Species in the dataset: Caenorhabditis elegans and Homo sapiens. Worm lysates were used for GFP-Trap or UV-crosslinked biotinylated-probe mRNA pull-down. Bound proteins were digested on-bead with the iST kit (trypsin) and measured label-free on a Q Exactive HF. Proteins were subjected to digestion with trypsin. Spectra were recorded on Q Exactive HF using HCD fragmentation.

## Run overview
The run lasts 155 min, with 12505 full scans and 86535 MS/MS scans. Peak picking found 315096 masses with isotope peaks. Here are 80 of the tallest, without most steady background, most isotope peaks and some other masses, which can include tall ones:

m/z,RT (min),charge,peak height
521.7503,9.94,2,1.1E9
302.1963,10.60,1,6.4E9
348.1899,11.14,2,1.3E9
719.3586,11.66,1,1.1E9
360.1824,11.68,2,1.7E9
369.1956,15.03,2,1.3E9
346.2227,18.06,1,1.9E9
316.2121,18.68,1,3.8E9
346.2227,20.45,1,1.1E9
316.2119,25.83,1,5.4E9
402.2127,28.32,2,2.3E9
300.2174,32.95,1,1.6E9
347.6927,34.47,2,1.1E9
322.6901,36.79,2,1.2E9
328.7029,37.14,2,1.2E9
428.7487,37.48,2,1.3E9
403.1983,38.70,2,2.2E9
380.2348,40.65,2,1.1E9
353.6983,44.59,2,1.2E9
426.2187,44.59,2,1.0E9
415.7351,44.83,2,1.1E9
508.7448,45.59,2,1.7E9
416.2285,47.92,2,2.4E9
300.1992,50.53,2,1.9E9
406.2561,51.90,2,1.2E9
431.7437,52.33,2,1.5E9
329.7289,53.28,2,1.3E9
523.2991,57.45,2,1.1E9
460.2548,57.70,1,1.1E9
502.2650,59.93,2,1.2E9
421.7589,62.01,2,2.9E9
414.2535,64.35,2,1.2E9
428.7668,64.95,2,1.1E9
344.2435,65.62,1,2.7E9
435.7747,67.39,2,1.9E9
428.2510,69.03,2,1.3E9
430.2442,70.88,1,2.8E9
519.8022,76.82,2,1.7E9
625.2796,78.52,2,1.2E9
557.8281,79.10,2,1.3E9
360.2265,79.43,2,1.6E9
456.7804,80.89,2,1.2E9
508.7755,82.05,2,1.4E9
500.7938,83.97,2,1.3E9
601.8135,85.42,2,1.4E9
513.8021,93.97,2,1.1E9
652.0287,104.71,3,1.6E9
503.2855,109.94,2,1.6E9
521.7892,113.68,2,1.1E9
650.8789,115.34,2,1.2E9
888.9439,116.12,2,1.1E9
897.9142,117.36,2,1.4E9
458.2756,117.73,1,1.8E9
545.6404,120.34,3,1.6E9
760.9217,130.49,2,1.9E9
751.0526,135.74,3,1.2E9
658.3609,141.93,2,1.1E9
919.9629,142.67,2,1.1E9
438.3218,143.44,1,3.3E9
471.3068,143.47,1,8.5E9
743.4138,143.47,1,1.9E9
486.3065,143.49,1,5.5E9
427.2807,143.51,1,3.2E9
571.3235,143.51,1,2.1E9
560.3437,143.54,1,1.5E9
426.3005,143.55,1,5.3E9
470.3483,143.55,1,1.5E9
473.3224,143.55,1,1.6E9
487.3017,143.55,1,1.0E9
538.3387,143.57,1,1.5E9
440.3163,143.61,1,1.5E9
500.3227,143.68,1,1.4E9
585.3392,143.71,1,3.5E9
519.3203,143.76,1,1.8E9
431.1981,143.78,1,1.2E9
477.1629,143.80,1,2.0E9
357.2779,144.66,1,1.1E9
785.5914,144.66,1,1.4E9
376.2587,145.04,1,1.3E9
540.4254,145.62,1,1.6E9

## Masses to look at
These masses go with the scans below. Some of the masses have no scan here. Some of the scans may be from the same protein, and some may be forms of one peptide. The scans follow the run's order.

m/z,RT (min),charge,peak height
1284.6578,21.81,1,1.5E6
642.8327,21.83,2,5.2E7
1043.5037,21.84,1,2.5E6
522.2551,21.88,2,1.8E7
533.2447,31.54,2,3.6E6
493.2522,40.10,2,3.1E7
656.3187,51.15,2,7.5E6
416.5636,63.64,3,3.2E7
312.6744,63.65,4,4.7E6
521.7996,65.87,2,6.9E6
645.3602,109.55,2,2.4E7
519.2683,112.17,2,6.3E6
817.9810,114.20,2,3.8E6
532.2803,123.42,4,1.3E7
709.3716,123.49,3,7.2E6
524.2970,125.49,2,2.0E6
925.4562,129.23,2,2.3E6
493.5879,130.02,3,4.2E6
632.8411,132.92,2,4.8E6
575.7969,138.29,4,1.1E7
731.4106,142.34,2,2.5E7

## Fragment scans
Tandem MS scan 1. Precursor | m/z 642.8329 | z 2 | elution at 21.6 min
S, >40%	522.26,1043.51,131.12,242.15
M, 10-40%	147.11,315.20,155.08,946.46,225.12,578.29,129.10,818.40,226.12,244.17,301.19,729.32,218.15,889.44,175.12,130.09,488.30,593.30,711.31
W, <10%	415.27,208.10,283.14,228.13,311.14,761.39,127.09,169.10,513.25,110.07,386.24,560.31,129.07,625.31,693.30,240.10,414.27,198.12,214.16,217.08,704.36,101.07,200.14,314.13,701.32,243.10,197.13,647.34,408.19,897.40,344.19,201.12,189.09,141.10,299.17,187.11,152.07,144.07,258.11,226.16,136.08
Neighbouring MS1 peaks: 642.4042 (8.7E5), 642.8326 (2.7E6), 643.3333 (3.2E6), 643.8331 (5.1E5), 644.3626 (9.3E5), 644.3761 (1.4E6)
Fragment assignments:
m/z 147.11: y1 +K
m/z 218.15: y2 +A
m/z 315.20: y3 +P
m/z 386.24: y4 +A
m/z 560.31: y6 +SS
m/z 647.34: y7 +S
m/z 704.36: y8 +G
m/z 761.39: y9 +G
m/z 818.40: y10 +G
m/z 889.44: y11 +A
m/z 946.46: y12 +G
m/z 1043.51: y13 +P
m/z 522.26: y13++
m/z 242.15: b2 +LQ
m/z 129.10: y1-H2O
m/z 130.09: y1-NH3
m/z 200.14: y2-H2O
m/z 201.12: y2-NH3
m/z 513.25: y13-H2O++
m/z 225.12: b2-NH3
m/z 214.16: a2
m/z 127.09: int. PG-CO
m/z 129.07: int. GA
m/z 141.10: int. AP-CO
m/z 155.08: int. PG
m/z 169.10: int. AP
m/z 198.12: int. QP-CO
m/z 226.12: int. QP
m/z 283.14: int. QPG
m/z 101.07: immonium Q
Best candidate: LQPGAGGGSSSAPAK
How sure: 99%

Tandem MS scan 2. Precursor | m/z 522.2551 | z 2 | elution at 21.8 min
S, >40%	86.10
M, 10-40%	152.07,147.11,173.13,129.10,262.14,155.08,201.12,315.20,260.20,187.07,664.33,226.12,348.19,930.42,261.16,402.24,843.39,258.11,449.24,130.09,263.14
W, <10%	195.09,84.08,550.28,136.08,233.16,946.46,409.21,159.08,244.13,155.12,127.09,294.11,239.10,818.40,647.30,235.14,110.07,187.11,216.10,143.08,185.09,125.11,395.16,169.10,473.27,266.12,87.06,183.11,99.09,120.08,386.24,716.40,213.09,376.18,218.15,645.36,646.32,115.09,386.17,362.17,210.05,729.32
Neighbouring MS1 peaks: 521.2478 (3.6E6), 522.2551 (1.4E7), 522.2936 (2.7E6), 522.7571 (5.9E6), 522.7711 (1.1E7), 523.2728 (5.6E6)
Against scan 1, this peptide measures about 241.16 Da lighter. Recurring here: scan 1's y1, y2, y3, y4, y10 and y12.
Fragment assignments:
m/z 147.11: y1 +K
m/z 218.15: y2 +A
m/z 315.20: y3 +P
m/z 386.24: y4 +A
m/z 473.27: y5 +S
m/z 818.40: y10
m/z 946.46: y12 +GA
m/z 155.08: b2 +PG
m/z 226.12: b3 +A
m/z 729.32: b10
m/z 129.10: y1-H2O
m/z 130.09: y1-NH3
m/z 201.12: y2-NH3
m/z 127.09: a2
m/z 84.08: immonium K-NH3
Best candidate: PGAGGGSSSAPAK
How sure: 90%

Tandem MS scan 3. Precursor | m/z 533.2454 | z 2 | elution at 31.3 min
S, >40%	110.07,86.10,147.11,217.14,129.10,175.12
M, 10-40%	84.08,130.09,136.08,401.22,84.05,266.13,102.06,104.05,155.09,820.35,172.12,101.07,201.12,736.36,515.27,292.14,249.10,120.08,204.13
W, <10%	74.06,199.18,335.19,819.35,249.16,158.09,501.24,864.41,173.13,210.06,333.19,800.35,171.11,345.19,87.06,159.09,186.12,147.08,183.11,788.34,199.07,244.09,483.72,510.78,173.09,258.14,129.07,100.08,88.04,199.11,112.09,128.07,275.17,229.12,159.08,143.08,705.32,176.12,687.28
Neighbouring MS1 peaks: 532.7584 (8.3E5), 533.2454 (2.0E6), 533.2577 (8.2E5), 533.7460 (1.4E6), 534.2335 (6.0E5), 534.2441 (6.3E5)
Fragment assignments:
m/z 175.12: y1 +R
m/z 687.28: y5
m/z 800.35: y6 +I
m/z 266.13: b2 +HQ
m/z 158.09: y1-NH3
m/z 345.19: y3-CH4SO
m/z 736.36: y6-CH4SO
m/z 249.10: b2-NH3
m/z 84.05: immonium Q-NH3
m/z 86.10: immonium L/I
m/z 88.04: immonium D
m/z 101.07: immonium Q
m/z 104.05: immonium M
m/z 110.07: immonium H
m/z 112.09: immonium R-NH3
m/z 136.08: immonium Y
m/z 176.12: y1 13C
Best candidate: HQIYDSM[+15.9949]R
How sure: 85%
Other contenders: anything else (15%)

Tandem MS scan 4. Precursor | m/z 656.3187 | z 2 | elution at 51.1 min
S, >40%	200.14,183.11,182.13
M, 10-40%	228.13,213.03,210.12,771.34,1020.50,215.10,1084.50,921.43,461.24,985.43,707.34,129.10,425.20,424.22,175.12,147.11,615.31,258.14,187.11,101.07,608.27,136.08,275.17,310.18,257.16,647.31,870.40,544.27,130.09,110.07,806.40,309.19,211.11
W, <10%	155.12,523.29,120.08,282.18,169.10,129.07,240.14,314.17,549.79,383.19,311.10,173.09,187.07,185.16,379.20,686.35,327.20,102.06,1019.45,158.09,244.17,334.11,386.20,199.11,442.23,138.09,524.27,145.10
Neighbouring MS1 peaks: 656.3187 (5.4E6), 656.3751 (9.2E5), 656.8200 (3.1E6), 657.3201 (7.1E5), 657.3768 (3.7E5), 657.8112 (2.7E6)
Fragment assignments:
m/z 147.11: y1 +K
m/z 275.17: y2 +Q
m/z 461.24: y4 +GE
m/z 608.27: y5 +M[+15.9949]
m/z 771.34: y6 +Y
m/z 870.40: y7 +V
m/z 985.43: y8 +D
m/z 1084.50: y9 +V
m/z 228.13: b2 +QV
m/z 327.20: b3 +V
m/z 442.23: b4 +D
m/z 129.10: y1-H2O
m/z 130.09: y1-NH3
m/z 257.16: y2-H2O
m/z 258.14: y2-NH3
m/z 386.20: y3-H2O
m/z 544.27: y5-CH4SO
m/z 707.34: y6-CH4SO
m/z 806.40: y7-CH4SO
m/z 921.43: y8-CH4SO
m/z 1020.50: y9-CH4SO
m/z 210.12: b2-H2O
m/z 211.11: b2-NH3
m/z 309.19: b3-H2O
m/z 310.18: b3-NH3
m/z 424.22: b4-H2O
m/z 425.20: b4-NH3
m/z 523.29: b5-H2O
m/z 524.27: b5-NH3
m/z 686.35: b6-H2O
m/z 1019.45: b9-H2O
m/z 101.07: a1
m/z 200.14: a2
m/z 647.31: parent-H2O++
m/z 187.07: int. GE
m/z 187.11: int. VD-CO
m/z 215.10: int. VD
m/z 311.10: int. YM[+15.9949]
m/z 314.17: int. VVD
m/z 334.11: int. M[+15.9949]GE
m/z 102.06: immonium E
m/z 136.08: immonium Y
Best candidate: QVVDVYM[+15.9949]GEQK
How sure: 99%

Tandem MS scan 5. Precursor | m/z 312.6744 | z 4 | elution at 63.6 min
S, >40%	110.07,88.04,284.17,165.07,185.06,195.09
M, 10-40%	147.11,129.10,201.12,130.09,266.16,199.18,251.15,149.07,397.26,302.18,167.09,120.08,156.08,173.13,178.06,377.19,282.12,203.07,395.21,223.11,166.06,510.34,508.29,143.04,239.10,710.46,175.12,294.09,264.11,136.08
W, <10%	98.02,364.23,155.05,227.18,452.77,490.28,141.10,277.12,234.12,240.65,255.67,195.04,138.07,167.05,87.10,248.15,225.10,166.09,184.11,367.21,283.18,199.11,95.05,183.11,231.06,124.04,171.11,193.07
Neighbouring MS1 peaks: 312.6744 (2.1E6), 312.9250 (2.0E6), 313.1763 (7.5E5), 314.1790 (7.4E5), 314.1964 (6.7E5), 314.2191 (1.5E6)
Fragment assignments:
m/z 147.11: y1 +K
m/z 284.17: y2 +H
m/z 397.26: y3 +I
m/z 510.34: y4 +L
m/z 255.67: y4++
m/z 710.46: y6 +SI
m/z 283.18: y7+++ +H
m/z 452.77: y8++ +G
m/z 302.18: y8+++
m/z 231.06: b2 +DD
m/z 129.10: y1-H2O
m/z 130.09: y1-NH3
m/z 266.16: y2-H2O
m/z 88.04: a1
m/z 203.07: a2
m/z 264.11: int. GHS-H2O
m/z 282.12: int. GHS
m/z 364.23: int. LIH
m/z 395.21: int. LGHS
m/z 110.07: immonium H
Best candidate: DDLGHSILIHK
How sure: 99%

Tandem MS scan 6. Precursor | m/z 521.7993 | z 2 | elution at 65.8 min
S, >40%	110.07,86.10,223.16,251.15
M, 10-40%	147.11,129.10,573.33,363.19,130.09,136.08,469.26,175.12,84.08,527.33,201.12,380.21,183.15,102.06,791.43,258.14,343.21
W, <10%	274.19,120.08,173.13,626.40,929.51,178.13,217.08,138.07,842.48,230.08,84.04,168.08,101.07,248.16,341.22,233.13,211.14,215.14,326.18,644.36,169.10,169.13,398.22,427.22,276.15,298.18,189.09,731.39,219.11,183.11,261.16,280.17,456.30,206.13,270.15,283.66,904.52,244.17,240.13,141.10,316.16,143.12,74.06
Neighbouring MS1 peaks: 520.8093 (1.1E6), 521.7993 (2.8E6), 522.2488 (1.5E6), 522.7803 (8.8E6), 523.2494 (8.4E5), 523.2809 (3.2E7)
Fragment assignments:
m/z 175.12: y1 +R
m/z 343.21: y3 +PA
m/z 456.30: y4 +I
m/z 527.33: y5 +A
m/z 626.40: y6 +V
m/z 842.48: y8 +SE
m/z 929.51: y9 +S
m/z 201.12: b2 +IS
m/z 326.18: y3-NH3
m/z 183.11: b2-H2O
m/z 270.15: b3-H2O
m/z 173.13: a2
m/z 84.04: immonium E-H2O
m/z 86.10: immonium L/I
m/z 102.06: immonium E
Best candidate: ISSEVAIPAR
How sure: 99%

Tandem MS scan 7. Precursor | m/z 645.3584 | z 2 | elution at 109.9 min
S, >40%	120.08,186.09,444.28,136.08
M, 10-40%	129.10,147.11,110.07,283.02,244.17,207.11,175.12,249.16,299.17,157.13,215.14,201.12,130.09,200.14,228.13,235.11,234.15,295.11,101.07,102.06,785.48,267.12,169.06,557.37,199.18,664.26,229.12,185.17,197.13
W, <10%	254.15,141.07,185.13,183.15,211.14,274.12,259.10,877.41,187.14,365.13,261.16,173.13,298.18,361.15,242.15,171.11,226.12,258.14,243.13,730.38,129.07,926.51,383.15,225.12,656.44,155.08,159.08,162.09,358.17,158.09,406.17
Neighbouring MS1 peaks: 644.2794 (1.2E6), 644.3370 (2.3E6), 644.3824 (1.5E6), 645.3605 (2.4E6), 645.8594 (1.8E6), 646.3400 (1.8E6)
Fragment assignments:
m/z 147.11: y1 +K
m/z 234.15: y2 +S
m/z 444.28: y4 +PL
m/z 557.37: y5 +L
m/z 656.44: y6 +V
m/z 785.48: y7 +E
m/z 235.11: b2 +FS
m/z 406.17: b4 +GN
m/z 129.10: y1-H2O
m/z 130.09: y1-NH3
m/z 274.12: b3-H2O
m/z 207.11: a2
m/z 259.10: int. SGN
m/z 298.18: int. PLS
m/z 358.17: int. SGNV
m/z 102.06: immonium E
m/z 120.08: immonium F
Best candidate: FSGNVEVLPLSK
How sure: 99%

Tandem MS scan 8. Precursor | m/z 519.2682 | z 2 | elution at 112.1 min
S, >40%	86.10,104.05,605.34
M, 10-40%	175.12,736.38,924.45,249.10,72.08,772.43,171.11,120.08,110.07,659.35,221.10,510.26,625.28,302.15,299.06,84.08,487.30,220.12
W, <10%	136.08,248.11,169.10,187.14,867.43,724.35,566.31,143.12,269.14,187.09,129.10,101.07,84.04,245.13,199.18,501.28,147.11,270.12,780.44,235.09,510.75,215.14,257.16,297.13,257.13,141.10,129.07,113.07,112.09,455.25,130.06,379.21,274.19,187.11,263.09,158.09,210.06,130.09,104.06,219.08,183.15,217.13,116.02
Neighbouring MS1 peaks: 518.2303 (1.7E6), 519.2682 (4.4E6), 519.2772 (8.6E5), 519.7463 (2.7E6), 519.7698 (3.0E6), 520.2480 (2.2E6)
Fragment assignments:
m/z 175.12: y1 +R
m/z 274.19: y2 +V
m/z 605.34: y5 +SPF
m/z 736.38: y6 +M
m/z 867.43: y7 +M
m/z 924.45: y8 +G
m/z 171.11: b2 +LG
m/z 302.15: b3 +M
m/z 158.09: y1-NH3
m/z 257.16: y2-NH3
m/z 501.28: y4-NH3
m/z 143.12: a2
m/z 510.75: parent-NH3++
m/z 217.13: int. PF-CO
m/z 219.08: int. MS
m/z 235.09: int. MM-CO
m/z 245.13: int. PF
m/z 263.09: int. MM
m/z 72.08: immonium V
m/z 86.10: immonium L/I
m/z 104.05: immonium M
m/z 112.09: immonium R-NH3
m/z 120.08: immonium F
Best candidate: LGMMSPFVR
How sure: 99%

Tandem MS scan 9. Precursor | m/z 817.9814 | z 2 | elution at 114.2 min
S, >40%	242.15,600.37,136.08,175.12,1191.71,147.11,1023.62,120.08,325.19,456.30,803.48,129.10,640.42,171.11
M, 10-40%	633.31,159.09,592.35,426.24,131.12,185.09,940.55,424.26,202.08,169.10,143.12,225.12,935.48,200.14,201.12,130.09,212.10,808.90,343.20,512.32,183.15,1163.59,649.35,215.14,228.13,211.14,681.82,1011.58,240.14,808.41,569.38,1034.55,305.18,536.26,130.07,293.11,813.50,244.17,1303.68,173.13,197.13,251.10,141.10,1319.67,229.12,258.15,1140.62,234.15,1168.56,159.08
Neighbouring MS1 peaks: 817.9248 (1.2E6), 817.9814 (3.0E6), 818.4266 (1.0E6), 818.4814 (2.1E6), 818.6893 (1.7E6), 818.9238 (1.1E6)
Fragment assignments:
m/z 147.11: y1 +K
m/z 234.15: y2 +S
m/z 305.18: y3 +A
m/z 600.37: y6 +PVV
m/z 1023.62: y10
m/z 512.32: y10++
m/z 1191.71: y12 +PA
m/z 242.15: b2 +IQ
m/z 343.20: b3 +T
m/z 129.10: y1-H2O
m/z 130.09: y1-NH3
m/z 225.12: b2-NH3
m/z 325.19: b3-H2O
m/z 426.24: b4-H2O
m/z 240.14: int. VAS-H2O
m/z 258.15: int. VAS
m/z 424.26: int. PLNV
m/z 592.35: int. PAPLNV
Best candidate: IQTTPAPLNVPVVASK
How sure: 99%

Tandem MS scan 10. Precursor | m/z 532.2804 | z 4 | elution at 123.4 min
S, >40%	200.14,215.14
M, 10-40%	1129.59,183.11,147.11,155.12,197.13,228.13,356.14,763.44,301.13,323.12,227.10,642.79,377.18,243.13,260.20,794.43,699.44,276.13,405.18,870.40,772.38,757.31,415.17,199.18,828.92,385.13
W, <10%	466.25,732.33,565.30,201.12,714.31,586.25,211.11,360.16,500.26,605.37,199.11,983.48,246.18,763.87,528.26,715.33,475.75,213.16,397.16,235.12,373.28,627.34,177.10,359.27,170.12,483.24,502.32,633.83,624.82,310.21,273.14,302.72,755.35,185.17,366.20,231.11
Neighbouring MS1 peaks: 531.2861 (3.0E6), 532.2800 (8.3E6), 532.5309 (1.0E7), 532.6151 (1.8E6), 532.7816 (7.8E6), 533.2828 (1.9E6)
Fragment assignments:
m/z 147.11: y1 +K
m/z 260.20: y2 +L
m/z 373.28: y3 +L
m/z 502.32: y4 +E
m/z 794.43: y6 +YE
m/z 466.25: y7++ +H
m/z 1129.59: y9 +PT
m/z 565.30: y9++
m/z 633.83: y10++ +H
m/z 772.38: y12++ +NY
m/z 828.92: y13++ +L
m/z 228.13: b2 +NI
m/z 624.82: y10-H2O++
m/z 763.87: y12-NH3++
m/z 211.11: b2-NH3
m/z 200.14: a2
m/z 415.17: int. NYH
m/z 528.26: int. LNYH
m/z 757.31: int. PTHYEE
Best candidate: NIEILNYHPTHYEELLK
How sure: 99%
Probable second peptide in the scan: QFTPEEVSAM[+15.9949]VLVK (3+, m/z 531.95): y2 246.18, b2 276.13, y3 359.27, b3 377.18, y5 605.37, y7 763.44

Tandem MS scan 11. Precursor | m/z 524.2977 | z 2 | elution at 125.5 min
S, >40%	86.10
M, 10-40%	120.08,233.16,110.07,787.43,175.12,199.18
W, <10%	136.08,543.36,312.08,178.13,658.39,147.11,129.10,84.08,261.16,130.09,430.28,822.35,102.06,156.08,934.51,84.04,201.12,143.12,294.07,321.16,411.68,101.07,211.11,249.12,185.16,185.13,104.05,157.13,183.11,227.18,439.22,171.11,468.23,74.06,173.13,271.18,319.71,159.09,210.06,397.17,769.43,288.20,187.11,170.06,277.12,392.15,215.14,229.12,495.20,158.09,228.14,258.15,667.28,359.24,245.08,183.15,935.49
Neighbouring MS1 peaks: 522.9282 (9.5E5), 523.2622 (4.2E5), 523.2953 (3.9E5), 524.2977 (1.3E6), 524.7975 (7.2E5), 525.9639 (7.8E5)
Fragment assignments:
m/z 175.12: y1 +R
m/z 288.20: y2 +L
m/z 359.24: y3 +A
m/z 430.28: y4 +A
m/z 543.36: y5 +L
m/z 658.39: y6 +D
m/z 787.43: y7 +E
m/z 934.51: y8 +F
m/z 261.16: b2 +LF
m/z 158.09: y1-NH3
m/z 271.18: y2-NH3
m/z 769.43: y7-H2O
m/z 233.16: a2
m/z 157.13: int. LA-CO
m/z 185.13: int. LA
m/z 201.12: int. DL-CO
m/z 229.12: int. DL
m/z 245.08: int. ED
m/z 249.12: int. FE-CO
m/z 277.12: int. FE
m/z 84.04: immonium E-H2O
m/z 86.10: immonium L/I
m/z 102.06: immonium E
m/z 120.08: immonium F
Best candidate: LFEDLAALR
How sure: 99%

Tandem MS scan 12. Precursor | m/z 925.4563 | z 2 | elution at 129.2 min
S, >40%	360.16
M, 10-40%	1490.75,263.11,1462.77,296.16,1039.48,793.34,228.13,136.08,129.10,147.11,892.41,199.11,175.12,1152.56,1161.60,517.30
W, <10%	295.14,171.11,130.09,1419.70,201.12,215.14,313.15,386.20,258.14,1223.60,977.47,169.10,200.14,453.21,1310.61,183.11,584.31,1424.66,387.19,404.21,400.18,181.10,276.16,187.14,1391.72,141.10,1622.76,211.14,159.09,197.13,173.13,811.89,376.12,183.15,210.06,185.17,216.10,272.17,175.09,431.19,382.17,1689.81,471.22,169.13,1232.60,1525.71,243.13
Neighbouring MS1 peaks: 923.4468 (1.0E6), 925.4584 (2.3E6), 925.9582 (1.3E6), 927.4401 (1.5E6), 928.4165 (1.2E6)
Fragment assignments: no assignments
Best candidate: unidentified

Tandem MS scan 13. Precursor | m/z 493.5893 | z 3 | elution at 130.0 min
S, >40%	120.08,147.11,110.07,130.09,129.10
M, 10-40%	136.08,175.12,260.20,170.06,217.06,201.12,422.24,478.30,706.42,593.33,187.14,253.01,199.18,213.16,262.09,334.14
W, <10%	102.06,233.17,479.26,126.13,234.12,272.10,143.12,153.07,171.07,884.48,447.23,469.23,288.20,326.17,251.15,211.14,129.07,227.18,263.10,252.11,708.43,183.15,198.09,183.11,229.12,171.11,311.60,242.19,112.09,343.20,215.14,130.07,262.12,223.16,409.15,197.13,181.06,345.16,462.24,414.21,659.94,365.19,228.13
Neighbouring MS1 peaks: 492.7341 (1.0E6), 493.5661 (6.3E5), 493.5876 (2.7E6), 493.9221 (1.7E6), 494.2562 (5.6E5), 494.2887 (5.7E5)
Fragment assignments:
m/z 147.11: y1 +K
m/z 260.20: y2 +I
m/z 478.30: y4 +FA
m/z 593.33: y5 +D
m/z 706.42: y6 +L
m/z 422.24: y7++ +H
m/z 479.26: y8++ +N
m/z 262.09: b2 +M[+15.9949]N
m/z 409.15: b3 +F
m/z 129.10: y1-H2O
m/z 130.09: y1-NH3
m/z 242.19: y2-H2O
m/z 198.09: b2-CH4SO
m/z 345.16: b3-CH4SO
m/z 201.12: int. LD-CO
m/z 223.16: int. HL-CO
m/z 228.13: int. LN
m/z 229.12: int. LD
m/z 234.12: int. NF-CO
m/z 251.15: int. HL
m/z 252.11: int. NH
m/z 262.12: int. NF
m/z 263.10: int. DF
m/z 334.14: int. DFA
m/z 365.19: int. LNH
m/z 447.23: int. LDFA
m/z 110.07: immonium H
m/z 120.08: immonium F
Best candidate: M[+15.9949]NFLNHLDFAIK
How sure: 99%

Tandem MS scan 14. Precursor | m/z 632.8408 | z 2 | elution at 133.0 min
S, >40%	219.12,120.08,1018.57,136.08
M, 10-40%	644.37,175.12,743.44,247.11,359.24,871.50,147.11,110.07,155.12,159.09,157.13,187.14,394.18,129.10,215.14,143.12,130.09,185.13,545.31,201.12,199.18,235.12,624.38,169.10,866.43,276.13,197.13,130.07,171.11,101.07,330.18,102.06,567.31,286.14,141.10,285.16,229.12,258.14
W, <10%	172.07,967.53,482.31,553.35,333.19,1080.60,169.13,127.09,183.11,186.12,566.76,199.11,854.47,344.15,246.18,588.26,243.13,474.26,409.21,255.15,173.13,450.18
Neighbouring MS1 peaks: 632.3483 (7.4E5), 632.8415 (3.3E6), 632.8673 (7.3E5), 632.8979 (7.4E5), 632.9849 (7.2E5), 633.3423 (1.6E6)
Fragment assignments:
m/z 175.12: y1 +R
m/z 359.24: y3 +AL
m/z 474.26: y4 +D
m/z 545.31: y5 +A
m/z 644.37: y6 +V
m/z 743.44: y7 +V
m/z 871.50: y8 +Q
m/z 1018.57: y9 +F
m/z 247.11: b2 +M[+15.9949]V
m/z 394.18: b3 +F
m/z 854.47: y8-NH3
m/z 183.11: b2-CH4SO
m/z 330.18: b3-CH4SO
m/z 219.12: a2
m/z 101.07: immonium Q
m/z 120.08: immonium F
Best candidate: M[+15.9949]VFQVVADALR
How sure: 99%

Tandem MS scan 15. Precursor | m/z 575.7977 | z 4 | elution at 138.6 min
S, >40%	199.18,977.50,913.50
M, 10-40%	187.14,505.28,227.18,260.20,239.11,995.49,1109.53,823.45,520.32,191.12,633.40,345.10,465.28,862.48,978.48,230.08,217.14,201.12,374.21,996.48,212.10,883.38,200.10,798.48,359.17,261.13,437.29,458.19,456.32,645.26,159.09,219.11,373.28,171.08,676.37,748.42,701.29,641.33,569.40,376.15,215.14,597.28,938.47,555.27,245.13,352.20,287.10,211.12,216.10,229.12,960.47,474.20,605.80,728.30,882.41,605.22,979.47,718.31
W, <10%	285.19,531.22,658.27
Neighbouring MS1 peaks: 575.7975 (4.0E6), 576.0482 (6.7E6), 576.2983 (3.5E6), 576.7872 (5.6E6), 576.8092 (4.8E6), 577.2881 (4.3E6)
Fragment assignments: no assignments
Best candidate: none found

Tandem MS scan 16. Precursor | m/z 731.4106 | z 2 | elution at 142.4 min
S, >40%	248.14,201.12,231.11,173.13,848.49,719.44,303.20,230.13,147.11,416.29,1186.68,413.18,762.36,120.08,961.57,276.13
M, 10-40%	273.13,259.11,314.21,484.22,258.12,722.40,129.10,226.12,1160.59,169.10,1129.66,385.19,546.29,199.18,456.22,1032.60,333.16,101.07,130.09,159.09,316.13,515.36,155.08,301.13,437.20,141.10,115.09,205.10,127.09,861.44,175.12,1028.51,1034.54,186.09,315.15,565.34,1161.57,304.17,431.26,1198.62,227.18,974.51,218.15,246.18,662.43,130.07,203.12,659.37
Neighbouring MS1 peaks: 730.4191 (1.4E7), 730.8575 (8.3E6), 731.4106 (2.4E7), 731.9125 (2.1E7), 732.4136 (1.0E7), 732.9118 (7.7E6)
Fragment assignments:
m/z 147.11: y1 +K
m/z 246.18: y2 +V
m/z 303.20: y3 +G
m/z 416.29: y4 +L
m/z 515.36: y5 +V
m/z 662.43: y6 +F
m/z 719.44: y7 +G
m/z 848.49: y8 +E
m/z 961.57: y9 +L
m/z 1032.60: y10 +A
m/z 1129.66: y11 +P
m/z 565.34: y11++
m/z 1186.68: y12 +G
m/z 276.13: b2 +QF
m/z 333.16: b3 +G
m/z 129.10: y1-H2O
m/z 130.09: y1-NH3
m/z 258.12: b2-H2O
m/z 259.11: b2-NH3
m/z 315.15: b3-H2O
m/z 316.13: b3-NH3
m/z 413.18: b4-NH3
m/z 484.22: b5-NH3
m/z 1028.51: b10-H2O
m/z 1198.62: b12-H2O
m/z 101.07: a1
m/z 248.14: a2
m/z 722.40: parent-H2O++
m/z 127.09: int. GP-CO
m/z 141.10: int. PA-CO
m/z 155.08: int. GP
m/z 169.10: int. PA
m/z 205.10: int. FG
m/z 226.12: int. GPA
m/z 304.17: int. GFV
m/z 120.08: immonium F
Best candidate: QFGPALEGFVLGVK
How sure: 99%
Probable second peptide in the scan: NWGELVPIDMMR (2+, m/z 730.86): y1 175.12, b2 301.13, y3 437.20, y6 762.36, y7 861.44, y10 1160.59

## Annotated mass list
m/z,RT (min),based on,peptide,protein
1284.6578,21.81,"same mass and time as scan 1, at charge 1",LQPGAGGGSSSAPAK,dlst-1
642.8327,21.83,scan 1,LQPGAGGGSSSAPAK,dlst-1
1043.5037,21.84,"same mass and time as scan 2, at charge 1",PGAGGGSSSAPAK,dlst-1
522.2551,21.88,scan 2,PGAGGGSSSAPAK,dlst-1
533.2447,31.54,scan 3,HQIYDSM[+15.9949]R,acox-1.5
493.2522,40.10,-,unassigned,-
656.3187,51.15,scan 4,QVVDVYM[+15.9949]GEQK,Disease resistance R13L4/SHOC-2-like LRR domain-containing protein (Q95ZS5)
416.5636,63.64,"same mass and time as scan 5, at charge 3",DDLGHSILIHK,"Transmembrane protein 70 homolog, mitochondrial (Q9U3H0)"
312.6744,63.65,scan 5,DDLGHSILIHK,"Transmembrane protein 70 homolog, mitochondrial (Q9U3H0)"
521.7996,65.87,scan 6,ISSEVAIPAR,gst-39
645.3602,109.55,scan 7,FSGNVEVLPLSK,"Transmembrane protein 70 homolog, mitochondrial (Q9U3H0)"
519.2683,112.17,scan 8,LGMMSPFVR,dlst-1
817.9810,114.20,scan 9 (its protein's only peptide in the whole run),IQTTPAPLNVPVVASK,sna-3 (rests on one peptide)
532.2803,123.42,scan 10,NIEILNYHPTHYEELLK,ugt-12
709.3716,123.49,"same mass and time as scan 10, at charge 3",NIEILNYHPTHYEELLK,ugt-12
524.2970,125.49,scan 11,LFEDLAALR,tol-1
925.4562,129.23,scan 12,unassigned,-
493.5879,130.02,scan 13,M[+15.9949]NFLNHLDFAIK,ugt-12
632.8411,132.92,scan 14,M[+15.9949]VFQVVADALR,Disease resistance R13L4/SHOC-2-like LRR domain-containing protein (Q95ZS5)
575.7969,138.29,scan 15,unassigned,-
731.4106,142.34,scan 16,QFGPALEGFVLGVK,Disease resistance R13L4/SHOC-2-like LRR domain-containing protein (Q95ZS5)

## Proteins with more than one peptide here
- Scans 1, 2 and 8: 3 peptides of Dihydrolipoyllysine-residue succinyltransferase component of 2-oxoglutarate dehydrogenase complex, mitochondrial (dlst-1, O45148). These scans cover residues 136-150 and 290-298 of its 463 residues.
- Scans 4, 14 and 16: 3 peptides of Disease resistance R13L4/SHOC-2-like LRR domain-containing protein (CELE_F56A8.3, Q95ZS5). These scans cover residues 142-152 and 386-410 of its 444 residues.
- Scans 5 and 7: 2 peptides of Transmembrane protein 70 homolog, mitochondrial (CELE_F32D8.5, Q9U3H0). These scans cover residues 31-42 and 46-56 of its 227 residues.
- Scans 10 and 13: 2 peptides of glucuronosyltransferase (ugt-12, O01614). These scans cover residues 72-88 and 465-476 of its 534 residues.